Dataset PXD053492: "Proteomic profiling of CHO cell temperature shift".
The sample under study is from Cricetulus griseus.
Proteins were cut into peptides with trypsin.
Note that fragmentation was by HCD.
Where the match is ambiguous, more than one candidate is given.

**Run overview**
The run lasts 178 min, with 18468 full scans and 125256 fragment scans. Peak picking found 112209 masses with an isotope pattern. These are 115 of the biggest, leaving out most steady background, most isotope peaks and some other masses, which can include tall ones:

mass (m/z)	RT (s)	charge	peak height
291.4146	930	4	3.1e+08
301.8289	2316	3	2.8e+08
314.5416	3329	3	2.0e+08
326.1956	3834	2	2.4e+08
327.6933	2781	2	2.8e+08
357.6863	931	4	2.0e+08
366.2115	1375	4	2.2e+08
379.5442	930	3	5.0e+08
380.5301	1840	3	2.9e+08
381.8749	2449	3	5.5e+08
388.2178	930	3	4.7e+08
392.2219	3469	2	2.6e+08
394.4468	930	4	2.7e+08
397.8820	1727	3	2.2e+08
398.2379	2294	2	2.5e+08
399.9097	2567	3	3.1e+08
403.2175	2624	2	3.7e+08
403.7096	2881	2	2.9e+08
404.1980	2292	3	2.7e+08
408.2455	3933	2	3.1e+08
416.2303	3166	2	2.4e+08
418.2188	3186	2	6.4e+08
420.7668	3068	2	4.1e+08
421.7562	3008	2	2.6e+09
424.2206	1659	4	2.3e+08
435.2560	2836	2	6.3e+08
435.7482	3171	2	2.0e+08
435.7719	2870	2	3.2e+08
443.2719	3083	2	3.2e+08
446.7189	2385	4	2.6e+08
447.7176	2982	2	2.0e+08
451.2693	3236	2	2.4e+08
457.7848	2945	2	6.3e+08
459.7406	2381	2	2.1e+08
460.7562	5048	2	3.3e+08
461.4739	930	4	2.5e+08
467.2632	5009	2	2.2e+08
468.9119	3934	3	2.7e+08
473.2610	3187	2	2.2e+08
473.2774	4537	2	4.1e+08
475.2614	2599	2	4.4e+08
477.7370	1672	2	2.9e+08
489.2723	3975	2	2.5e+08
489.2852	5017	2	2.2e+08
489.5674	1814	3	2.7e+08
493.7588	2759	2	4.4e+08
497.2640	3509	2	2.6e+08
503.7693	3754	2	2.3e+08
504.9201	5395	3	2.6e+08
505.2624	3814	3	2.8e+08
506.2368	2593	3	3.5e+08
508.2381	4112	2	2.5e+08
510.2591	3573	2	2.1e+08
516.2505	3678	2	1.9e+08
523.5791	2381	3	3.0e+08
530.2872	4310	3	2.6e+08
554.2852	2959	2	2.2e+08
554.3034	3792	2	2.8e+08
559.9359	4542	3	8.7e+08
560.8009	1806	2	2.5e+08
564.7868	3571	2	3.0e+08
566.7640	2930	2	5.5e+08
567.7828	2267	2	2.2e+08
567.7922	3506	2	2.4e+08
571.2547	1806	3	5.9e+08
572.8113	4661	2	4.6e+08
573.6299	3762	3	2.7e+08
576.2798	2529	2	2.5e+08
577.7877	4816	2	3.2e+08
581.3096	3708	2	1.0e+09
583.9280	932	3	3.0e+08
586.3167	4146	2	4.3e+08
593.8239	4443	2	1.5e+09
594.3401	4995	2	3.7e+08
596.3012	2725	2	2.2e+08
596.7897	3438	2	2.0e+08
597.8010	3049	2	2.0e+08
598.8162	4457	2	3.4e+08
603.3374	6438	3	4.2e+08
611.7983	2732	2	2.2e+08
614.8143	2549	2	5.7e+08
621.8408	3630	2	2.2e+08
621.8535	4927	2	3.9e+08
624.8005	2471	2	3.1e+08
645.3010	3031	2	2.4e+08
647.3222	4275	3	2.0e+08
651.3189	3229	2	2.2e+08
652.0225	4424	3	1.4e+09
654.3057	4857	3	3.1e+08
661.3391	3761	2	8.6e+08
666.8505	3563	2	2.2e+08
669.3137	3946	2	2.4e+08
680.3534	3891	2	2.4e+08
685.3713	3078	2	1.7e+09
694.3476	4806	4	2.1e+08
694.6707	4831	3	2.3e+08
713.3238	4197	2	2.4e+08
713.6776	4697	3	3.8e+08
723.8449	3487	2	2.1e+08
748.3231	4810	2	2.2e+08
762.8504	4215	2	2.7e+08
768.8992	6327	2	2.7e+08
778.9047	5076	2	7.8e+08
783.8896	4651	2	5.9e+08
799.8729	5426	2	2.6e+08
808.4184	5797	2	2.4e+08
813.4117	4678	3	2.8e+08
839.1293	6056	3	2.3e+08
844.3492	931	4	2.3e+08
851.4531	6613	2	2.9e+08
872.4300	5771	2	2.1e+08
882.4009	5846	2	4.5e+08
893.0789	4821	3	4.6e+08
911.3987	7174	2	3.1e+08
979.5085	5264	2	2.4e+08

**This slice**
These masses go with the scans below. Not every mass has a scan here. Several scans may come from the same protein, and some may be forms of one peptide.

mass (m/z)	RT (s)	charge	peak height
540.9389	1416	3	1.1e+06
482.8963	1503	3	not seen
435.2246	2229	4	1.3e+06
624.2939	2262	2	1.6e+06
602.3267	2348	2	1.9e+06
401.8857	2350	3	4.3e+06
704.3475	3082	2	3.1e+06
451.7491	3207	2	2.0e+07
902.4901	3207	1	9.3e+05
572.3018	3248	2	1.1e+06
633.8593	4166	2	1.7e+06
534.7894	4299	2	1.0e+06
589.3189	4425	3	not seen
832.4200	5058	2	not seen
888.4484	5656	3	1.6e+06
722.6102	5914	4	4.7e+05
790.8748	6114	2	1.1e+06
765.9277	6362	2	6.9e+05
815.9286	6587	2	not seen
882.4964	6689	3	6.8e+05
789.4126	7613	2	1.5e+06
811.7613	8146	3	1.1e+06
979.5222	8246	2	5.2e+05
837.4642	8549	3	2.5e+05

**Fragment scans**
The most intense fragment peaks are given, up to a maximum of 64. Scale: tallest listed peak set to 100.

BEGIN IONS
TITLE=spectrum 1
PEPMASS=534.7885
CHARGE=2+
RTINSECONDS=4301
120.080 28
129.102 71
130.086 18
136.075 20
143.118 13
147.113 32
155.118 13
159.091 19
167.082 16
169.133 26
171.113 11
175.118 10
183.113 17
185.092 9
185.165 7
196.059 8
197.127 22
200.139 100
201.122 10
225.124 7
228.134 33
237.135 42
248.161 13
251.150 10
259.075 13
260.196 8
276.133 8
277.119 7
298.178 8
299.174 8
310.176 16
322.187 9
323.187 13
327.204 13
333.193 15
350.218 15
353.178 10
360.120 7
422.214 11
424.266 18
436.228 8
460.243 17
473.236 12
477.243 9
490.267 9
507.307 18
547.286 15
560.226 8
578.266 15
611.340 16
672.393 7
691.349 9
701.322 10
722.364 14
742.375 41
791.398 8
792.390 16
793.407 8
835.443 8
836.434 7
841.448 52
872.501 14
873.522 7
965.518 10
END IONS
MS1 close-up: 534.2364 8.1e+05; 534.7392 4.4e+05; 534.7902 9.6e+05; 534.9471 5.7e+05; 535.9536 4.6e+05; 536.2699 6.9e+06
Peak assignments: y_1 +K 147.11; y_2 +Y 310.18; y_5 +STL 611.34; y_6 +M 742.38; y_7 +V 841.45; b_2 +NL 228.13; b_3 +V 327.20; y_1-H2O 129.10; y_1-NH3 130.09; a_2 200.14; immonium Y 136.08
Peptide candidates:
#1 NLVMSTLYK (prob. 0.99)
Source protein: Inner nuclear membrane protein Man1 (Lemd3, A0A9J7F616)

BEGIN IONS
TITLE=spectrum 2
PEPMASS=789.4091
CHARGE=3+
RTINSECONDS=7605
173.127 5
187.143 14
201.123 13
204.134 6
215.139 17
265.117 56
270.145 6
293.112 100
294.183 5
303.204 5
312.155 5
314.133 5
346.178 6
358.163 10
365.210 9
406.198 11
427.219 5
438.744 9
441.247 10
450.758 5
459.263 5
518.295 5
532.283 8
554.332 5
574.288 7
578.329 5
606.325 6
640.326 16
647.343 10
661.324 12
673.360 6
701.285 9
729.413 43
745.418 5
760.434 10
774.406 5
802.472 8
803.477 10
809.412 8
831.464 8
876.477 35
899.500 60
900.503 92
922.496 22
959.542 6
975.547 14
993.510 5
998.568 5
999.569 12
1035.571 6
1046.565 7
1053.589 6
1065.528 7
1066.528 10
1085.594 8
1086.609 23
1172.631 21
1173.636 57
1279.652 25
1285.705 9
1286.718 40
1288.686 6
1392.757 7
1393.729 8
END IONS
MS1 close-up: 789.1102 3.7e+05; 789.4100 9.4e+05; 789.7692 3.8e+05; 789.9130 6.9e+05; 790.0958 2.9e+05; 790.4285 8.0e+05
Peak assignments: y_8 876.48; y_8++ 438.74; b_2 +TI 215.14; b_3 +M 346.18; b_4 +I 459.26; b_8 831.46; a_2 187.14
Peptide candidates:
#1 TIMIATISPADVNYGETLSTLR (prob. 0.60)
#2 something unlisted (prob. 0.40)
Source protein: Kinesin family member 16B (Kif16b, A0A8C2QNM2), if the peptide is right
Likely interfering peptide: YEISSVPTFLFFK (2+, m/z 789.41): b_2 293.11; y_2 294.18; b_3 406.20; y_3 441.25; y_4 554.33; y_7 899.50; y_8 998.57; y_10 1172.63

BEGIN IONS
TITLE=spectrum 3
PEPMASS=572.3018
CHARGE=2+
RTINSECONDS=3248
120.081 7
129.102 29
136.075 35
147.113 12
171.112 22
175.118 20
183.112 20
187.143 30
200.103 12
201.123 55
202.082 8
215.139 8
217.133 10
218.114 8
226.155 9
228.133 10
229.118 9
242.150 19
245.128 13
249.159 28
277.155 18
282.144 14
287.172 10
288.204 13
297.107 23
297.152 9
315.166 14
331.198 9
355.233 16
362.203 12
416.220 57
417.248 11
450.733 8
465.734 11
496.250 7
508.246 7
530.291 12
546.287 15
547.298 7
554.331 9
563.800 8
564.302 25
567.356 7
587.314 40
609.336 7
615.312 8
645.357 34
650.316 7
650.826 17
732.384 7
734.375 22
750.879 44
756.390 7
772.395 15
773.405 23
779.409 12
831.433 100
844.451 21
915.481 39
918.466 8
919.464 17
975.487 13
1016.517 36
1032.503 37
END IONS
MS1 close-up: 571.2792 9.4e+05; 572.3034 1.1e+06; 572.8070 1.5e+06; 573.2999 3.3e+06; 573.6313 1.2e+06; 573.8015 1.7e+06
Peak assignments: y_1 +R 175.12; y_2 +L 288.20; y_3 +E 417.25; y_4 +E 546.29; y_5 +V 645.36; y_6 +Q 773.41; y_7 +A 844.45; y_8 +A 915.48; b_2 +EV 229.12; y_6-NH3 756.39; b_3-H2O 282.14; a_2 201.12; precursor-NH3++ 563.80; internal-VAA 242.15
Peptide candidates:
#1 EVAAQVEELR (prob. 0.99)
Source protein: DNA-directed RNA polymerase (I79_009193, G3HF40)

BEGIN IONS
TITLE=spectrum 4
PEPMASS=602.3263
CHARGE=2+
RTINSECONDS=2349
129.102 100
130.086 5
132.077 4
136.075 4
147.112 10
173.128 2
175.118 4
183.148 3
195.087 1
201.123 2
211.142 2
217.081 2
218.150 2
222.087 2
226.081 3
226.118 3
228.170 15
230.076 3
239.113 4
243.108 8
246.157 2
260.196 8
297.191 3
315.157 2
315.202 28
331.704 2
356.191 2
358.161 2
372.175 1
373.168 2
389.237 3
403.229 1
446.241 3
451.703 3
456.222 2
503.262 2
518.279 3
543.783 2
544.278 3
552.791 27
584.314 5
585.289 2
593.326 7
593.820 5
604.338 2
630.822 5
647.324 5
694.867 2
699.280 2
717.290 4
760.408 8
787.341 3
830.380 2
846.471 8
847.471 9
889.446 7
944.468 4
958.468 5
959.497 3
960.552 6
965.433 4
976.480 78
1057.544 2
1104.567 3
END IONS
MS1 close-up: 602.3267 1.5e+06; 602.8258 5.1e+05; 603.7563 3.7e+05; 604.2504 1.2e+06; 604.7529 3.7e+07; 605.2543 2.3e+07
Peak assignments: y_1 +K 147.11; y_2 +L 260.20; y_3 +E 389.24; y_4 +E 518.28; y_5 +E 647.32; y_6 +I 760.41; y_7 +E 889.45; y_8 +S 976.48; y_9 +K 1104.57; y_9++ 552.79; b_2 +VK 228.17; b_3 +S 315.20; b_8 944.47; b_9 +L 1057.54; y_1-H2O 129.10; y_1-NH3 130.09; y_5-H2O++ 315.16; y_8-H2O 958.47; y_9-H2O++ 543.78; y_9-NH3++ 544.28; b_2-NH3 211.14; b_3-H2O 297.19; precursor-H2O++ 593.33; precursor-NH3++ 593.82; internal-SE 217.08; internal-EIE 372.18
Peptide candidates:
#1 VKSEIEEELK (prob. 0.99)
Source protein: Bcl-2-like protein 13 (Bcl2l13, G3HQ88)

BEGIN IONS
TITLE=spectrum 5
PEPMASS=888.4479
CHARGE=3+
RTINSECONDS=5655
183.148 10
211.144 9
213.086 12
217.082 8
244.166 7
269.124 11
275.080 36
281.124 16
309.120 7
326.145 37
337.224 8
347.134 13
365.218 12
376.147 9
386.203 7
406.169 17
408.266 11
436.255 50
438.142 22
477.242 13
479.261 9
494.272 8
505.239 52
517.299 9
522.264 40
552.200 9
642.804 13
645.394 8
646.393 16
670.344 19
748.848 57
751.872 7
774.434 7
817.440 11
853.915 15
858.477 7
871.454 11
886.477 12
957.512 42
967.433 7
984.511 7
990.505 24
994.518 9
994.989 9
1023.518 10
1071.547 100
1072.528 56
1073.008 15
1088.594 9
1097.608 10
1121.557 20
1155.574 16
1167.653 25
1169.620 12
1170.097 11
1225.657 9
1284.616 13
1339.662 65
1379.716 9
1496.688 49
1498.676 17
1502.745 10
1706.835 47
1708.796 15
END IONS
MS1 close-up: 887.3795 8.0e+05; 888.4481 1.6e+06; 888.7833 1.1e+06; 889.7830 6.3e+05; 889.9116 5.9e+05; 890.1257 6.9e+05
Peak assignments: y_4 517.30; y_5 +K 645.39; y_6 +E 774.43; y_8 +SE 990.51; y_9 +M 1121.56; y_10 +Y 1284.62; y_10++ 642.80; y_12 +PD 1496.69; y_12++ 748.85; y_14 +PL 1706.84; y_14++ 853.92; y_17++ +PLA 994.52; y_19++ +PG 1071.55; y_21++ +PV 1169.62; b_4 326.15; b_6 +PV 522.26; b_10 886.48; b_11 +A 957.51; b_13 +PL 1167.65; b_15 +PD 1379.72; y_3-H2O 386.20; b_4-NH3 309.12; b_5-NH3 406.17; b_6-NH3 505.24; a_6 494.27; a_10 858.48; internal-PL-CO 183.15; internal-PL 211.14; internal-PD 213.09; internal-SE 217.08; internal-PGN 269.12; internal-PGPL 365.22; internal-PDY 376.15; internal-PGPLA 436.26
Peptide candidates:
#1 GPGNPVPGPLAPLPDYMSEEKLQEK (prob. 0.98)
Source protein: Pre-mRNA-processing-splicing factor 8 (Prpf8, A0A9J7GDA7)

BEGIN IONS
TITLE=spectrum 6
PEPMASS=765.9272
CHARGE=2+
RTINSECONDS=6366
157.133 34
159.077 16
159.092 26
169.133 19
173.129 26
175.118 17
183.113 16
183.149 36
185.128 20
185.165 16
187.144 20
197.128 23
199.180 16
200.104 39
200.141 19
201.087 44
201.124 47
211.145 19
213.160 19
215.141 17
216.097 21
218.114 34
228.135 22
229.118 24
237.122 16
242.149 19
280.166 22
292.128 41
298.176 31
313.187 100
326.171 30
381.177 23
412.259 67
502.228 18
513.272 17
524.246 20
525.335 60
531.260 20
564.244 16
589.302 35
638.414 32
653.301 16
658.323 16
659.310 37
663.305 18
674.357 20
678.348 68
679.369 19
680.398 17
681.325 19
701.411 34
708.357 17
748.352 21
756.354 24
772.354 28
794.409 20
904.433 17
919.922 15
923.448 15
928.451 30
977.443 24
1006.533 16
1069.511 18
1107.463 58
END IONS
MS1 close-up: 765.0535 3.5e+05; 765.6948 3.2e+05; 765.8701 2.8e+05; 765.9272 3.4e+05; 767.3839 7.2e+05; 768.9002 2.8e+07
Peak assignments: y_2 +QA 218.11; y_3 +Y 381.18; y_6 +PVT 678.35; y_9 +LSQ 1006.53; b_2 +AL 185.13; b_3 +Q 313.19; b_4 +V 412.26; b_5 +I 525.34; b_6 +L 638.41; y_2-H2O 200.10; y_2-NH3 201.09; a_2 157.13; internal-PVT-H2O 280.17; internal-PVT 298.18; internal-PVTYQ 589.30
Peptide candidates:
#1 ALQVILSQPVTYQA (prob. 0.99)
Source protein: Bcl-2-like protein 13 (Bcl2l13, G3HQ88)

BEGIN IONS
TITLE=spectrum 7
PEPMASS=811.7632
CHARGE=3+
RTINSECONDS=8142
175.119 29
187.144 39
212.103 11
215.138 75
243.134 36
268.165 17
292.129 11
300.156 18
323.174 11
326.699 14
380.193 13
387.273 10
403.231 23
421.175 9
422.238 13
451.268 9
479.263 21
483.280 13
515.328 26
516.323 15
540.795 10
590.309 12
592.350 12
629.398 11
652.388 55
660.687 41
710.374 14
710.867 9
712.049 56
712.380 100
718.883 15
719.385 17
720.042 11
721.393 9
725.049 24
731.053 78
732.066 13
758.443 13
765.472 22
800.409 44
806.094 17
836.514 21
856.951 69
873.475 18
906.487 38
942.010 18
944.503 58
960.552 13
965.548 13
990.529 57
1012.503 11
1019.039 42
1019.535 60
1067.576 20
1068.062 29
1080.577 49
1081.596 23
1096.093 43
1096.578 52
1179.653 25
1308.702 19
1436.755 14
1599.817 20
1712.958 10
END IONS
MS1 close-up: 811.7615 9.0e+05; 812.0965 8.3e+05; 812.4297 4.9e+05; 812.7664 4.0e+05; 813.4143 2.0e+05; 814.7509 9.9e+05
Peak assignments: y_1 +R 175.12; y_3 +LV 387.27; y_4 +Q 515.33; y_5 +H 652.39; y_5++ 326.70; y_6 +I 765.47; y_7 +A 836.51; y_8 +E 965.55; y_8++ 483.28; y_9 +D 1080.58; y_9++ 540.80; y_10 +V 1179.65; y_11 +E 1308.70; y_12 +Q 1436.76; y_12++ 718.88; y_13 +Y 1599.82; y_13++ 800.41; y_14++ +L 856.95; y_15++ +V 906.49; y_16++ +A 942.01; y_17++ +P 990.53; y_18++ +G 1019.04; y_19++ +P 1067.58; y_19+++ 712.05; y_20++ +G 1096.09; y_20+++ 731.05; b_2 +LE 243.13; b_3 +G 300.16; b_8 721.39; y_12-NH3++ 710.37; a_2 215.14; precursor-NH3+++ 806.09; internal-GPG 212.10; internal-PAV 268.17; internal-YQ 292.13; internal-PGPA 323.17; internal-YQE 421.18; internal-PGPAV 422.24; y_19+++ isotope 712.38; y_12++ isotope 719.39; y_18++ isotope 1019.54
Peptide candidates:
#1 LEGPGPAVLYQEVDEAIHQLVR (prob. 0.99)
Source protein: Rho guanine nucleotide exchange factor 40 (H671_1g2249, A0A061IP88)

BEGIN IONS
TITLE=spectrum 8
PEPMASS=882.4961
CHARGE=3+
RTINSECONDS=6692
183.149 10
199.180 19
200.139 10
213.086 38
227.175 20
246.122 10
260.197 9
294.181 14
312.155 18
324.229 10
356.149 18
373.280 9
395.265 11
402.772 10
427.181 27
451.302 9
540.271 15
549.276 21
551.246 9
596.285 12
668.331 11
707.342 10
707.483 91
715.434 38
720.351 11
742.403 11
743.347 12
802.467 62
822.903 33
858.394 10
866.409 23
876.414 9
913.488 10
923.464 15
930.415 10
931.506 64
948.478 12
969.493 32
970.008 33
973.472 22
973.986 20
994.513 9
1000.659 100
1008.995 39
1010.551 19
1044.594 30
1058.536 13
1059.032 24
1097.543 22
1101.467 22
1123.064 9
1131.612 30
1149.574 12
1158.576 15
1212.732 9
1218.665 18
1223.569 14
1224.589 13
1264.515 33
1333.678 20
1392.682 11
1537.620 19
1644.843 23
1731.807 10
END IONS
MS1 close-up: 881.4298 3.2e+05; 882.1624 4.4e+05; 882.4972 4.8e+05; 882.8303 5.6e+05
Peak assignments: y_2 +LK 260.20; y_3 +L 373.28; y_7 715.43; y_8 +S 802.47; y_9 +E 931.51; y_10 +L 1044.59; y_11 +S 1131.61; y_12 +S 1218.67; y_13 +D 1333.68; y_16 +PDV 1644.84; y_19++ +PPV 969.49; b_7 707.48; b_8++ +P 402.77; b_9++ +P 451.30; b_10 +V 1000.66; b_12 +PD 1212.73; y_9-H2O 913.49; internal-LL-CO 199.18; internal-PD 213.09; internal-LL 227.18; internal-PPV 294.18; internal-VPD 312.16; internal-PLL 324.23; internal-LAPL 395.27; internal-PDVD 427.18
Peptide candidates:
#1 KLAPLLAPPVPDVDSSLESPTGSLLK via the M+1 peak (prob. 0.99)
Source protein: Inner nuclear membrane protein Man1 (Lemd3, A0A9J7F616)

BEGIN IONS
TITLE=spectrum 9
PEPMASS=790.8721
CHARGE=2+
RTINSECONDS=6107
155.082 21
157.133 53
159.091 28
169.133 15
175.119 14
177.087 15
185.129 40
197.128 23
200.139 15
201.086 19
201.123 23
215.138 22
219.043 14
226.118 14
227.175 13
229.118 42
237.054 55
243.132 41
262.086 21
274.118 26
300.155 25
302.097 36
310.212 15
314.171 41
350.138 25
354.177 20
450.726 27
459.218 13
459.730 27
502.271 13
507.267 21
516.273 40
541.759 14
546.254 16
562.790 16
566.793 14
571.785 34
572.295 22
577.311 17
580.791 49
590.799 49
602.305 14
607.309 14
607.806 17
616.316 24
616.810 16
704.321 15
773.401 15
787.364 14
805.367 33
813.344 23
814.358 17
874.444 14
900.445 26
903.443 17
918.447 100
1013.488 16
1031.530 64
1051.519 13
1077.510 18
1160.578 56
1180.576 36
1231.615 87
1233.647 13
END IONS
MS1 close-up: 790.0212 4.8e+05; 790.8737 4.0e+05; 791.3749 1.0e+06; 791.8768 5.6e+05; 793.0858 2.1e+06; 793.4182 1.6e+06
Peak assignments: -
Peptide candidates: not identified

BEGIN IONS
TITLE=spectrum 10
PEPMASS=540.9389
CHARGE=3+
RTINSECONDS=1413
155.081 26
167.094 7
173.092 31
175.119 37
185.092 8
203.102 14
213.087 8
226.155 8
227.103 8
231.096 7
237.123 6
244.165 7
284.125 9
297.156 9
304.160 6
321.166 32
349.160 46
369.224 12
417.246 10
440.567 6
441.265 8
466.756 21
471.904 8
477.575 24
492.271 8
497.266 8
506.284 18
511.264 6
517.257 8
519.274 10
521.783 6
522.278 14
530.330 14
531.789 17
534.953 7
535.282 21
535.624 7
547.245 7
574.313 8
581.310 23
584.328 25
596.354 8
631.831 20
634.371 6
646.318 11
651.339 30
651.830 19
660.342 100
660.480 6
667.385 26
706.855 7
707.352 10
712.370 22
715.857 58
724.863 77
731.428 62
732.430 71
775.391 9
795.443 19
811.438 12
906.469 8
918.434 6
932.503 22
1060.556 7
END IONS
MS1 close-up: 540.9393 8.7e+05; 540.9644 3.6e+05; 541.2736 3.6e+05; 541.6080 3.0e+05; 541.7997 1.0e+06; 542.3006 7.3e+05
Peak assignments: y_1 +R 175.12; y_2 +E 304.16; y_3 +L 417.25; y_4 +L 530.33; y_5 +H 667.39; y_6 +Q 795.44; y_7 +H 932.50; y_7++ 466.76; y_8 +Q 1060.56; y_9++ +T 581.31; y_10++ +T 631.83; y_11++ +G 660.34; y_11+++ 440.57; y_12++ +E 724.86; y_13++ +T 775.39; y_13+++ 517.26; b_2 +AT 173.09; y_8-H2O++ 521.78; y_8-NH3++ 522.28; y_11-H2O++ 651.34; y_11-NH3++ 651.83; y_12-H2O++ 715.86; b_2-H2O 155.08; b_3-H2O 284.13; internal-TT-H2O 185.09; internal-TT 203.10; internal-TE-H2O 213.09; internal-TE 231.10
Peptide candidates:
#1 ATEGTTQHQHLLER (prob. 0.99)
Source protein: DNA-directed RNA polymerase (I79_009193, G3HF40)

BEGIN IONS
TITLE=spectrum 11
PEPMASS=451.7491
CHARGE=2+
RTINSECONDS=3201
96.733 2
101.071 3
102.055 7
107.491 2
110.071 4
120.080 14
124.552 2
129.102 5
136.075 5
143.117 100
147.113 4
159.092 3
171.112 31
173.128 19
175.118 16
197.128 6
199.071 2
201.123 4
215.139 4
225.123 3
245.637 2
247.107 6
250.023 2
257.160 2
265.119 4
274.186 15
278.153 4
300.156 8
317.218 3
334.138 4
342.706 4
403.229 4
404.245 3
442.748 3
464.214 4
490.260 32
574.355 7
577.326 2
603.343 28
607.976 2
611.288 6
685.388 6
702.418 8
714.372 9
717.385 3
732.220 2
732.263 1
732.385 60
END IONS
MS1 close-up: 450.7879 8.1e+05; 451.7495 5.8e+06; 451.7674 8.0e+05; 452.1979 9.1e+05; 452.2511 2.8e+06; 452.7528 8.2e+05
Peak assignments: y_1 +R 175.12; y_2 +V 274.19; y_3 +E 403.23; y_4 +S 490.26; y_4++ 245.64; y_5 +L 603.34; y_6 +E 732.39; b_2 +GI 171.11; b_3 +E 300.16; y_2-NH3 257.16; y_6-H2O 714.37; a_2 143.12; precursor-H2O++ 442.75; internal-LS-CO 173.13; internal-LS 201.12; immonium E 102.06
Peptide candidates:
#1 GIELSEVR (prob. 0.99)
Source protein: Dihydrolipoyl dehydrogenase, mitochondrial (DLD, Q8CIZ7)

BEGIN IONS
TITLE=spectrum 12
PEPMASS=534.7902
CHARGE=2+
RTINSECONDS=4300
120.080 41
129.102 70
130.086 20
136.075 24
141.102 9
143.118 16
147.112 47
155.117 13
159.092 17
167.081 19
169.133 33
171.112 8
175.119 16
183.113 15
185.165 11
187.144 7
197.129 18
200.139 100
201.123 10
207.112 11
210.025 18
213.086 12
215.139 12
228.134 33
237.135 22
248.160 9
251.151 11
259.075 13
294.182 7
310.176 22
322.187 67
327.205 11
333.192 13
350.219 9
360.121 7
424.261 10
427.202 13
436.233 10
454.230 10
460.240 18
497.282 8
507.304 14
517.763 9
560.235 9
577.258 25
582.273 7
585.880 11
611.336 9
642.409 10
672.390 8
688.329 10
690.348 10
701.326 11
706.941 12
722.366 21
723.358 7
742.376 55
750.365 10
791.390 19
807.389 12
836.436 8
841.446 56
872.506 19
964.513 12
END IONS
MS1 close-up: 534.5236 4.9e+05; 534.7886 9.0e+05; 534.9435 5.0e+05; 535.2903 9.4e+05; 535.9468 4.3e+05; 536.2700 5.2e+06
Same precursor as scan 1 and at about the same time. Recurring here: that scan's b_2, b_3, y_1, y_2, y_5, y_6 and y_7.
Peak assignments: y_1 +K 147.11; y_2 +Y 310.18; y_5 +STL 611.34; y_6 +M 742.38; y_7 +V 841.45; b_2 +NL 228.13; b_3 +V 327.21; y_1-H2O 129.10; y_1-NH3 130.09; a_2 200.14; immonium Y 136.08
Peptide candidates:
#1 NLVMSTLYK (prob. 0.99)
Source protein: Inner nuclear membrane protein Man1 (Lemd3, A0A9J7F616)

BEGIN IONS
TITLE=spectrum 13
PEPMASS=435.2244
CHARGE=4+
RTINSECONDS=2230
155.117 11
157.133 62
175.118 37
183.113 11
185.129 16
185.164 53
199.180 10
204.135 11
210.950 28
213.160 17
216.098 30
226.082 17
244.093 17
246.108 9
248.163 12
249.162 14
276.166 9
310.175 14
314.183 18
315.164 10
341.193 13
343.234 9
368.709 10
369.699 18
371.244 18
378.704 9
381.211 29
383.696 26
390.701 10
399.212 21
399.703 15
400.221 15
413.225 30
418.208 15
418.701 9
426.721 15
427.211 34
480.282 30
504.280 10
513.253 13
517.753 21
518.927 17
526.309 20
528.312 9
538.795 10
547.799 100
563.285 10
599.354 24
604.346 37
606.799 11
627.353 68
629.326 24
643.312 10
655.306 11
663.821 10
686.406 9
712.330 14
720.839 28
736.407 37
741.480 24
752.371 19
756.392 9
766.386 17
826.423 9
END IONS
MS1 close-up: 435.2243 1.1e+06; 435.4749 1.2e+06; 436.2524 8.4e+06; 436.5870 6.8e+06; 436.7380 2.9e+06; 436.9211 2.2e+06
Peak assignments: y_2 +GK 204.14; y_3 +H 341.19; y_7++ 413.23; y_9++ +HY 563.29; y_10++ +S 606.80; y_12++ +NN 720.84; b_2 +AL 185.13; y_11-NH3++ 655.31; y_12-NH3++ 712.33; a_2 157.13
Peptide candidates:
#1 ALLNNSHYYHLAHGK (prob. 0.99)
Source protein: a variant or close relative of Dihydrolipoyl dehydrogenase, mitochondrial (DLD, Q8CIZ7)

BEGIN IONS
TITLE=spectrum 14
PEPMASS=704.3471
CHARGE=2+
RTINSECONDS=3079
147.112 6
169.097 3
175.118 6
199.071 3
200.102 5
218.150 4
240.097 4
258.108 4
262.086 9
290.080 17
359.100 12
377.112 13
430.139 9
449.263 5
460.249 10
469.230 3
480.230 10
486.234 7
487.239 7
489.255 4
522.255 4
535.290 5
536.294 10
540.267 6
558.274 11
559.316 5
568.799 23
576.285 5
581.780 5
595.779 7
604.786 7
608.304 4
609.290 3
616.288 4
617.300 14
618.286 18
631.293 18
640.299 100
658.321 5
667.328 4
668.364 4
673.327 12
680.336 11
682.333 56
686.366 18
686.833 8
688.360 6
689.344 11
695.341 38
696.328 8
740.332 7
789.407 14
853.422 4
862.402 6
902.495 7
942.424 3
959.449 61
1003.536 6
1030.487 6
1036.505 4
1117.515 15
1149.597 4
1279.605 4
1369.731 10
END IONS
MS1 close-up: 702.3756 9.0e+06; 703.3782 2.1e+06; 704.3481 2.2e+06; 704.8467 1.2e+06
Peak assignments: y_1 +R 175.12; y_4 +PST 460.25; y_5 +V 559.32; y_6 +E 688.36; y_7 +T 789.41; y_8 +L 902.50; y_9 +T 1003.54; y_10-NH3++ 558.27; b_3-H2O 258.11; precursor-H2O++ 695.34
Peptide candidates:
#1 SSTETLTEVPSTR (prob. 0.99)
Source protein: RING-type E3 ubiquitin transferase (Rlim, A0A3L7H2I4)

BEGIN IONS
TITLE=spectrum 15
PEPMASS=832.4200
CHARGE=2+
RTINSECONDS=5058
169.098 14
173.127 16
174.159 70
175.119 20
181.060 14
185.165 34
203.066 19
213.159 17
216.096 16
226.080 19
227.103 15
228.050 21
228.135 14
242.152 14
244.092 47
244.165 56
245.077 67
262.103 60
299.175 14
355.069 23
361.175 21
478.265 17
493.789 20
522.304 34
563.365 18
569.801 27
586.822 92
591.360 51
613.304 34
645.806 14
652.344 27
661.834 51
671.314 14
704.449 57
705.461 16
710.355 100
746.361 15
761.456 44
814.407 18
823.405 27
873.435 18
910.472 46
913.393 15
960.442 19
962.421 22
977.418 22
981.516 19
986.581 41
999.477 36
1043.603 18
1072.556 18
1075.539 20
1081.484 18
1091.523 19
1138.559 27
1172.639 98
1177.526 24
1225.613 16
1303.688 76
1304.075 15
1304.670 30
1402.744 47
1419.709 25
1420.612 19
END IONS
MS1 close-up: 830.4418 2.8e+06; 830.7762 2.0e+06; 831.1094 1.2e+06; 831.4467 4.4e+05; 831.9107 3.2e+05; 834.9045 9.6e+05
Peak assignments: y_2 +NE 262.10; y_3 +V 361.18; b_2 +VL 213.16; b_6 591.36; b_7 +L 704.45; b_8 +G 761.46; b_11 +PGA 986.58; b_11++ 493.79; b_12 +G 1043.60; b_12++ 522.30; b_13 +E 1172.64; b_13++ 586.82; b_14 +M 1303.69; b_14++ 652.34; b_15 +V 1402.74; y_2-H2O 244.09; y_2-NH3 245.08; a_2 185.17; a_6 563.37; internal-LGA 242.15
Peptide candidates:
#1 VLGAHILGPGAGEMVNE (prob. 0.99)
Source protein: Dihydrolipoyl dehydrogenase, mitochondrial (DLD, Q8CIZ7)

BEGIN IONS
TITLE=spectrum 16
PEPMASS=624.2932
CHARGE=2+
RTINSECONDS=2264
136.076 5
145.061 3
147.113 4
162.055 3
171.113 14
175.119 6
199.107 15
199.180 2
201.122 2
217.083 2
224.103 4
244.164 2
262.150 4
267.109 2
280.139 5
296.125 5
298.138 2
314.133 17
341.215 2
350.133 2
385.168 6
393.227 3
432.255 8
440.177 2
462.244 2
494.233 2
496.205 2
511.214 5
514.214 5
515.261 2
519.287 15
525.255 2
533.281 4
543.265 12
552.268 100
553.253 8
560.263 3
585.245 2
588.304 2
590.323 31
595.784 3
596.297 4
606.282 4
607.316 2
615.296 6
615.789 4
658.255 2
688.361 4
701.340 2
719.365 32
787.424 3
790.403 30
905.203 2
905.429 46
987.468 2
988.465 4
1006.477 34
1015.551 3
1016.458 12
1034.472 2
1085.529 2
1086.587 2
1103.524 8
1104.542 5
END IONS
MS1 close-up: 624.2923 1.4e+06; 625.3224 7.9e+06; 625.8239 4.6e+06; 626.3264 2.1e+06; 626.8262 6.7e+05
Peak assignments: y_1 +R 175.12; y_2 +S 262.15; y_4 +GL 432.26; y_5 +S 519.29; y_6 +A 590.32; y_7 +E 719.37; y_8 +A 790.40; y_9 +D 905.43; y_10 +T 1006.48; y_11 +P 1103.52; y_11++ 552.27; y_12++ +S 595.78; b_2 +GS 145.06; y_10-H2O 988.47; y_11-H2O++ 543.27; b_3-H2O 224.10; b_5-H2O 440.18; b_6-H2O 511.21; precursor-H2O++ 615.30; internal-GL 171.11; internal-PT 199.11; internal-LS 201.12; internal-TD 217.08; internal-PTD-H2O 296.13; internal-PTD 314.13; internal-PTDA 385.17; internal-PTDAE 514.21
Peptide candidates:
#1 GSPTDAEASGLSR (prob. 0.99)
Source protein: Rho guanine nucleotide exchange factor 40 (H671_1g2249, A0A061IP88)

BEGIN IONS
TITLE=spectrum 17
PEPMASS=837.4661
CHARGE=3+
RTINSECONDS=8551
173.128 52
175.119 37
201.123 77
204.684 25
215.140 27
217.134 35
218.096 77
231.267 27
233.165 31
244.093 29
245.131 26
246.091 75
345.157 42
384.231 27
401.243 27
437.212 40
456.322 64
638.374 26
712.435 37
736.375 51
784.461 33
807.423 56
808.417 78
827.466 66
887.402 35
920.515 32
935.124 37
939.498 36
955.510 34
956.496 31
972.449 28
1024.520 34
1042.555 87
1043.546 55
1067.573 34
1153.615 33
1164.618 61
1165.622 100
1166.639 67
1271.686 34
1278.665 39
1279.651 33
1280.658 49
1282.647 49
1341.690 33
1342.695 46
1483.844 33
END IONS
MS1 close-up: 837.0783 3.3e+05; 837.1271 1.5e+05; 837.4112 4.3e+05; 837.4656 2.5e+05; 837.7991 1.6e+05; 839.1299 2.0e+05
Peak assignments: y_4 456.32; y_7 +AAN 712.44; y_8 +D 827.47; y_9 +Q 955.51; y_10 +S 1042.56; y_13 +ADL 1341.69; b_2 +SL 201.12; b_4 +VT 401.24; b_8 784.46; a_2 173.13; y_13 isotope 1342.70
Peptide candidates:
#1 SLVTLGNVISALADLSQDAANPLVK via the M+1 peak (prob. 0.90)
Source protein: Kinesin family member 16B (Kif16b, A0A8C2QNM2)

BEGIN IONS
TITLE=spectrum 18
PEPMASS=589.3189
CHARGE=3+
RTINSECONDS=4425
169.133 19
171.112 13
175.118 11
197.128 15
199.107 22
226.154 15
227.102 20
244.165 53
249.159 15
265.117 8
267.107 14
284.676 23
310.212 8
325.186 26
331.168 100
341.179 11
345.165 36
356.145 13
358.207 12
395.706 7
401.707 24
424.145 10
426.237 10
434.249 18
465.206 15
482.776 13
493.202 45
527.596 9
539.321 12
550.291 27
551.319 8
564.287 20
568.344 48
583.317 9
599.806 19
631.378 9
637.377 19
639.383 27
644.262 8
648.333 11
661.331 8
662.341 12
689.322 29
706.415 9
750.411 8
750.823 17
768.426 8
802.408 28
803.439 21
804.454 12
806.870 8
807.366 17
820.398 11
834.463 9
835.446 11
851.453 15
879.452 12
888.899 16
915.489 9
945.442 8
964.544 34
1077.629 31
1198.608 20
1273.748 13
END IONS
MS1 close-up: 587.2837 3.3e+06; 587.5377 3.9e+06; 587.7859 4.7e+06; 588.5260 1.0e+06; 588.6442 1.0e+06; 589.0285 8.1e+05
Peak assignments: -
Peptide candidates: none found

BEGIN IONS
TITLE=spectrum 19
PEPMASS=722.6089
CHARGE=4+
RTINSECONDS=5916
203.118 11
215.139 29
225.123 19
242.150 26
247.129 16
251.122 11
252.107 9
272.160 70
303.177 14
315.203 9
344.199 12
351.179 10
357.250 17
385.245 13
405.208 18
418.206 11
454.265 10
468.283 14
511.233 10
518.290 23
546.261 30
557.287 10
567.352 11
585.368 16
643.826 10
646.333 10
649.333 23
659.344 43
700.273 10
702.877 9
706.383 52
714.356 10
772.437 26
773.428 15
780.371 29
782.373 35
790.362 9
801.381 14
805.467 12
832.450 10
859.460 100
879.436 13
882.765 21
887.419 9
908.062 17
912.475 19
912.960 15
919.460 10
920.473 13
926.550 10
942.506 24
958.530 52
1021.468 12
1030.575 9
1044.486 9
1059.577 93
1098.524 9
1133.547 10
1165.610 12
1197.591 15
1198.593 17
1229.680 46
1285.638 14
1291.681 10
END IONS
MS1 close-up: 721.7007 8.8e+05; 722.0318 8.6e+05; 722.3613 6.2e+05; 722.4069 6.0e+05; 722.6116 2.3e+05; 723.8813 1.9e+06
Peak assignments: y_6 706.38; y_7 +V 805.47; y_8 +H 942.51; y_11 +YSV 1291.68; y_11++ 646.33; y_12++ +I 702.88; y_21+++ 801.38; y_23+++ +PF 882.77; b_2 +LQ 242.15; b_2-NH3 225.12; b_14-NH3++ 790.36
Peptide candidates:
#1 LQPFHSTELEDDAIYSVHVPTGLYR (prob. 0.90)
Source protein: ARF GTPase-activating protein GIT1 (I79_013368, G3HRA3)
Likely interfering peptide: TLGLTVSLIQDAGR (2+, m/z 722.40): b_2 215.14; b_3 272.16; y_3 303.18; y_5 546.26; y_6 659.34; y_8 859.46; y_9 958.53; y_10 1059.58; y_12 1229.68

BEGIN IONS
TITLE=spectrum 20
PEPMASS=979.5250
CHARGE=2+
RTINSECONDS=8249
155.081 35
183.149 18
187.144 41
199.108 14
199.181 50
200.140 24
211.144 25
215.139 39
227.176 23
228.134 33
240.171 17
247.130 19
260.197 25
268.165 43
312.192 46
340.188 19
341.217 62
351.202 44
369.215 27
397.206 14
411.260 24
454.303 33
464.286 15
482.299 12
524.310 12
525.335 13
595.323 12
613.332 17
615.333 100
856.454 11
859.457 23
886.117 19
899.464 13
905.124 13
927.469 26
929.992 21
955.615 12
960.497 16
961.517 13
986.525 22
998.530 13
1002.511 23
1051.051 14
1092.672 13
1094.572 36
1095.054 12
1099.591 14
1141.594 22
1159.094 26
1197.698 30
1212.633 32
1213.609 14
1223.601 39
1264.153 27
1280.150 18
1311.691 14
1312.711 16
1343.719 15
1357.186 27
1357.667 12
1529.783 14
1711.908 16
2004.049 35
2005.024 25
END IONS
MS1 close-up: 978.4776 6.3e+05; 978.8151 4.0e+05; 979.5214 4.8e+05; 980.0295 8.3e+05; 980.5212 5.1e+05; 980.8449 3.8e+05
Peak assignments: y_2 +ID 247.13; y_6 615.33; y_8 +PF 859.46; y_9 +T 960.50; b_2 +NI 228.13; b_3 +L 341.22; b_4 +I 454.30; b_5 +A 525.34; b_11 1099.59; b_13 +PF 1343.72; b_17 1711.91; a_2 200.14; internal-PGI 268.17; internal-PGIT 369.22; internal-PGITI 482.30; internal-PFPGIT 613.33
Peptide candidates:
#1 NILIATGSEVTPFPGITID (prob. 0.90)
Source protein: Dihydrolipoyl dehydrogenase, mitochondrial (DLD, Q8CIZ7)

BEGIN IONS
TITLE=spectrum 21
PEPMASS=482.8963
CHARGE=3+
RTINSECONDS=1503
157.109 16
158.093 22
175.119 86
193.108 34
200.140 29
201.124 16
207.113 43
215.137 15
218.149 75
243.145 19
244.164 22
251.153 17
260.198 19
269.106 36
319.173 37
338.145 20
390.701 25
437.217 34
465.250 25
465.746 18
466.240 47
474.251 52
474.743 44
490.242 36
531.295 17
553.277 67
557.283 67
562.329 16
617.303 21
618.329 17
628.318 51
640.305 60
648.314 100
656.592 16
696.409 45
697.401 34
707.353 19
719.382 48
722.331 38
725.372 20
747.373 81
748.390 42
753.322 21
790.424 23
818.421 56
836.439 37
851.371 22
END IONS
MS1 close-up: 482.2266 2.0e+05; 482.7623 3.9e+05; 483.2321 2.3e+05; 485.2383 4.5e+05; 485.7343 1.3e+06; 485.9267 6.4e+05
Peak assignments: y_1 +R 175.12; y_3++ +TH 207.11; y_5 +GS 557.28; y_6 +A 628.32; y_7 +P 725.37; b_3 +AEH 338.15; b_4 +V 437.22; b_7 +PMG 722.33; y_1-H2O 157.11; y_1-NH3 158.09; y_7-H2O 707.35
Peptide candidates:
#1 AEHVPMGPAGSTHR (prob. 0.90)
Source protein: ARF GTPase-activating protein GIT1 (I79_013368, G3HRA3)

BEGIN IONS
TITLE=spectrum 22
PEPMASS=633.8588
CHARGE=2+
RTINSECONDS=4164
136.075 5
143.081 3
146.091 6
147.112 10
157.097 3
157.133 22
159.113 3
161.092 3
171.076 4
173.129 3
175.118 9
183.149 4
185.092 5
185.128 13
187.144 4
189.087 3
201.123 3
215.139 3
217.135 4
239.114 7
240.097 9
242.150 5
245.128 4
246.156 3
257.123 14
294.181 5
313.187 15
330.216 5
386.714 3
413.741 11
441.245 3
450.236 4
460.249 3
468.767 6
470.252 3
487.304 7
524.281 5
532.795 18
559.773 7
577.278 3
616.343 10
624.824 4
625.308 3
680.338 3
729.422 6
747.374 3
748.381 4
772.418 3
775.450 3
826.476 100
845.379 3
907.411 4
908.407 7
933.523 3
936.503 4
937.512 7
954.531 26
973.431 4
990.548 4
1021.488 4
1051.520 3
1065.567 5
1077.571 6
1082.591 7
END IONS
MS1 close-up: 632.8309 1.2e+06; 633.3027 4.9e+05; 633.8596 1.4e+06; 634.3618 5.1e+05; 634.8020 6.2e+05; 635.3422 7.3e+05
Peak assignments: y_1 +R 175.12; y_2 +A 246.16; y_5 +EQL 616.34; y_6 +L 729.42; y_7 +P 826.48; y_7++ 413.74; y_8 +Q 954.53; y_9 +Q 1082.59; b_2 +AL 185.13; b_3 +Q 313.19; b_4 +Q 441.25; y_8-NH3 937.51; y_8-H2O++ 468.77; y_9-NH3 1065.57; y_9-H2O++ 532.80; a_2 157.13; internal-LQ 242.15; internal-QQ 257.12
Peptide candidates:
#1 ALQQPLEQLAR (prob. 0.99)
Source protein: Rho guanine nucleotide exchange factor 40 (H671_1g2249, A0A061IP88)

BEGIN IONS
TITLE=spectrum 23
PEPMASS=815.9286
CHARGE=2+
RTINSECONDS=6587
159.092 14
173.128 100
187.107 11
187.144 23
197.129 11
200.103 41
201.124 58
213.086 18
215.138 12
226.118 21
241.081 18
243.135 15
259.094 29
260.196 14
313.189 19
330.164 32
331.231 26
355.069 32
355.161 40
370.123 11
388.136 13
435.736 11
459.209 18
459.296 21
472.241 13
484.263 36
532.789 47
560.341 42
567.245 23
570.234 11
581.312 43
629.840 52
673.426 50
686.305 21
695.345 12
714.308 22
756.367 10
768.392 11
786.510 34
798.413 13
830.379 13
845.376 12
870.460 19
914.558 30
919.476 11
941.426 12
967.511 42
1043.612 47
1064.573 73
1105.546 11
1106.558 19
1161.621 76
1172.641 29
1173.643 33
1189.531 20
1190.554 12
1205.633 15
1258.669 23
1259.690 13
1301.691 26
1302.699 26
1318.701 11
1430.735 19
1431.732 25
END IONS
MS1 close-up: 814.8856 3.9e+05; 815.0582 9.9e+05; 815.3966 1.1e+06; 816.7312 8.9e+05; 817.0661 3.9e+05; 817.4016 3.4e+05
Peak assignments: y_2 +LK 260.20; y_3 +A 331.23; y_4 +Q 459.30; y_5 +T 560.34; y_6 +L 673.43; y_7 +L 786.51; y_8 +Q 914.56; y_9 +E 1043.61; y_10 +E 1172.64; y_11 +E 1301.69; y_12 +E 1430.74; b_2 +SL 201.12; b_3 +E 330.16; b_4 +E 459.21; b_5-H2O 570.23; b_8-NH3 941.43; a_2 173.13; internal-QAL 313.19; internal-EEE-H2O 370.12; internal-EEE 388.14; y_10 isotope 1173.64; y_11 isotope 1302.70; y_12 isotope 1431.73
Peptide candidates:
#1 SLEEEEQLLTQALK (prob. 0.99)
Source protein: DNA-directed RNA polymerase (I79_009193, G3HF40)

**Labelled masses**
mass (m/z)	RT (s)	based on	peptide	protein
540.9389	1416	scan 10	ATEGTTQHQHLLER	DNA-directed RNA polymerase (G3HF40)
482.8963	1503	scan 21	AEHVPMGPAGSTHR	ARF GTPase-activating protein GIT1 (G3HRA3)
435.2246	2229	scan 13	ALLNNSHYYHLAHGK	a variant or close relative of DLD
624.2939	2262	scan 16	GSPTDAEASGLSR	Rho guanine nucleotide exchange factor 40 (A0A061IP88)
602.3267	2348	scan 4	VKSEIEEELK	Bcl2l13
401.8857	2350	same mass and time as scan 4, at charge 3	VKSEIEEELK	Bcl2l13
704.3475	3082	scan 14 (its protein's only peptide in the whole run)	SSTETLTEVPSTR	Rlim (rests on one peptide)
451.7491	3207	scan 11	GIELSEVR	DLD
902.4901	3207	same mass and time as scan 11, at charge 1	GIELSEVR	DLD
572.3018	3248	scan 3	EVAAQVEELR	DNA-directed RNA polymerase (G3HF40)
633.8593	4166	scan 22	ALQQPLEQLAR	Rho guanine nucleotide exchange factor 40 (A0A061IP88)
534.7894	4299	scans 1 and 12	NLVMSTLYK	Lemd3
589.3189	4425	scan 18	unassigned	-
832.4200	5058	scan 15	VLGAHILGPGAGEMVNE	DLD
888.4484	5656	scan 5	GPGNPVPGPLAPLPDYMSEEKLQEK	Prpf8
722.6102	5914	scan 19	LQPFHSTELEDDAIYSVHVPTGLYR	ARF GTPase-activating protein GIT1 (G3HRA3)
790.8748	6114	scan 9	unassigned	-
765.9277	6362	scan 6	ALQVILSQPVTYQA	Bcl2l13
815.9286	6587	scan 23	SLEEEEQLLTQALK	DNA-directed RNA polymerase (G3HF40)
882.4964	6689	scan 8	KLAPLLAPPVPDVDSSLESPTGSLLK via the M+1 peak	Lemd3
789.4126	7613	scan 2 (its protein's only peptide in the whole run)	TIMIATISPADVNYGETLSTLR (uncertain)	Kif16b, if the peptide is right (rests on one peptide)
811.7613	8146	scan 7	LEGPGPAVLYQEVDEAIHQLVR	Rho guanine nucleotide exchange factor 40 (A0A061IP88)
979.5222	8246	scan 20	NILIATGSEVTPFPGITID	DLD
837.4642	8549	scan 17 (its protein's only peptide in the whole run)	SLVTLGNVISALADLSQDAANPLVK via the M+1 peak	Kif16b (rests on one peptide)

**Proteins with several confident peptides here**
- Scans 1, 8 and 12: 2 peptides of Inner nuclear membrane protein Man1 (Lemd3, A0A9J7F616). These scans cover residues 396-421 and 559-567 of its 945 residues.
- Scans 3, 10 and 23: 3 peptides of DNA-directed RNA polymerase (I79_009193, G3HF40). These scans cover residues 151-164, 641-654 and 926-935 of its 1232 residues.
- Scans 4 and 6: 2 peptides of Bcl-2-like protein 13 (Bcl2l13, G3HQ88). These scans cover residues 56-65 and 119-132 of its 433 residues.
- Scans 7, 16 and 22: 3 peptides of Rho guanine nucleotide exchange factor 40 (H671_1g2249, A0A061IP88). These scans cover residues 255-267, 746-767 and 1199-1209 of its 1522 residues.
- Scans 11, 13, 15 and 20: 4 peptides of Dihydrolipoyl dehydrogenase, mitochondrial (DLD, Q8CIZ7) or of its close relatives.
- Scans 19 and 21: 2 peptides of ARF GTPase-activating protein GIT1 (I79_013368, G3HRA3). These scans cover residues 536-549 and 579-603 of its 809 residues.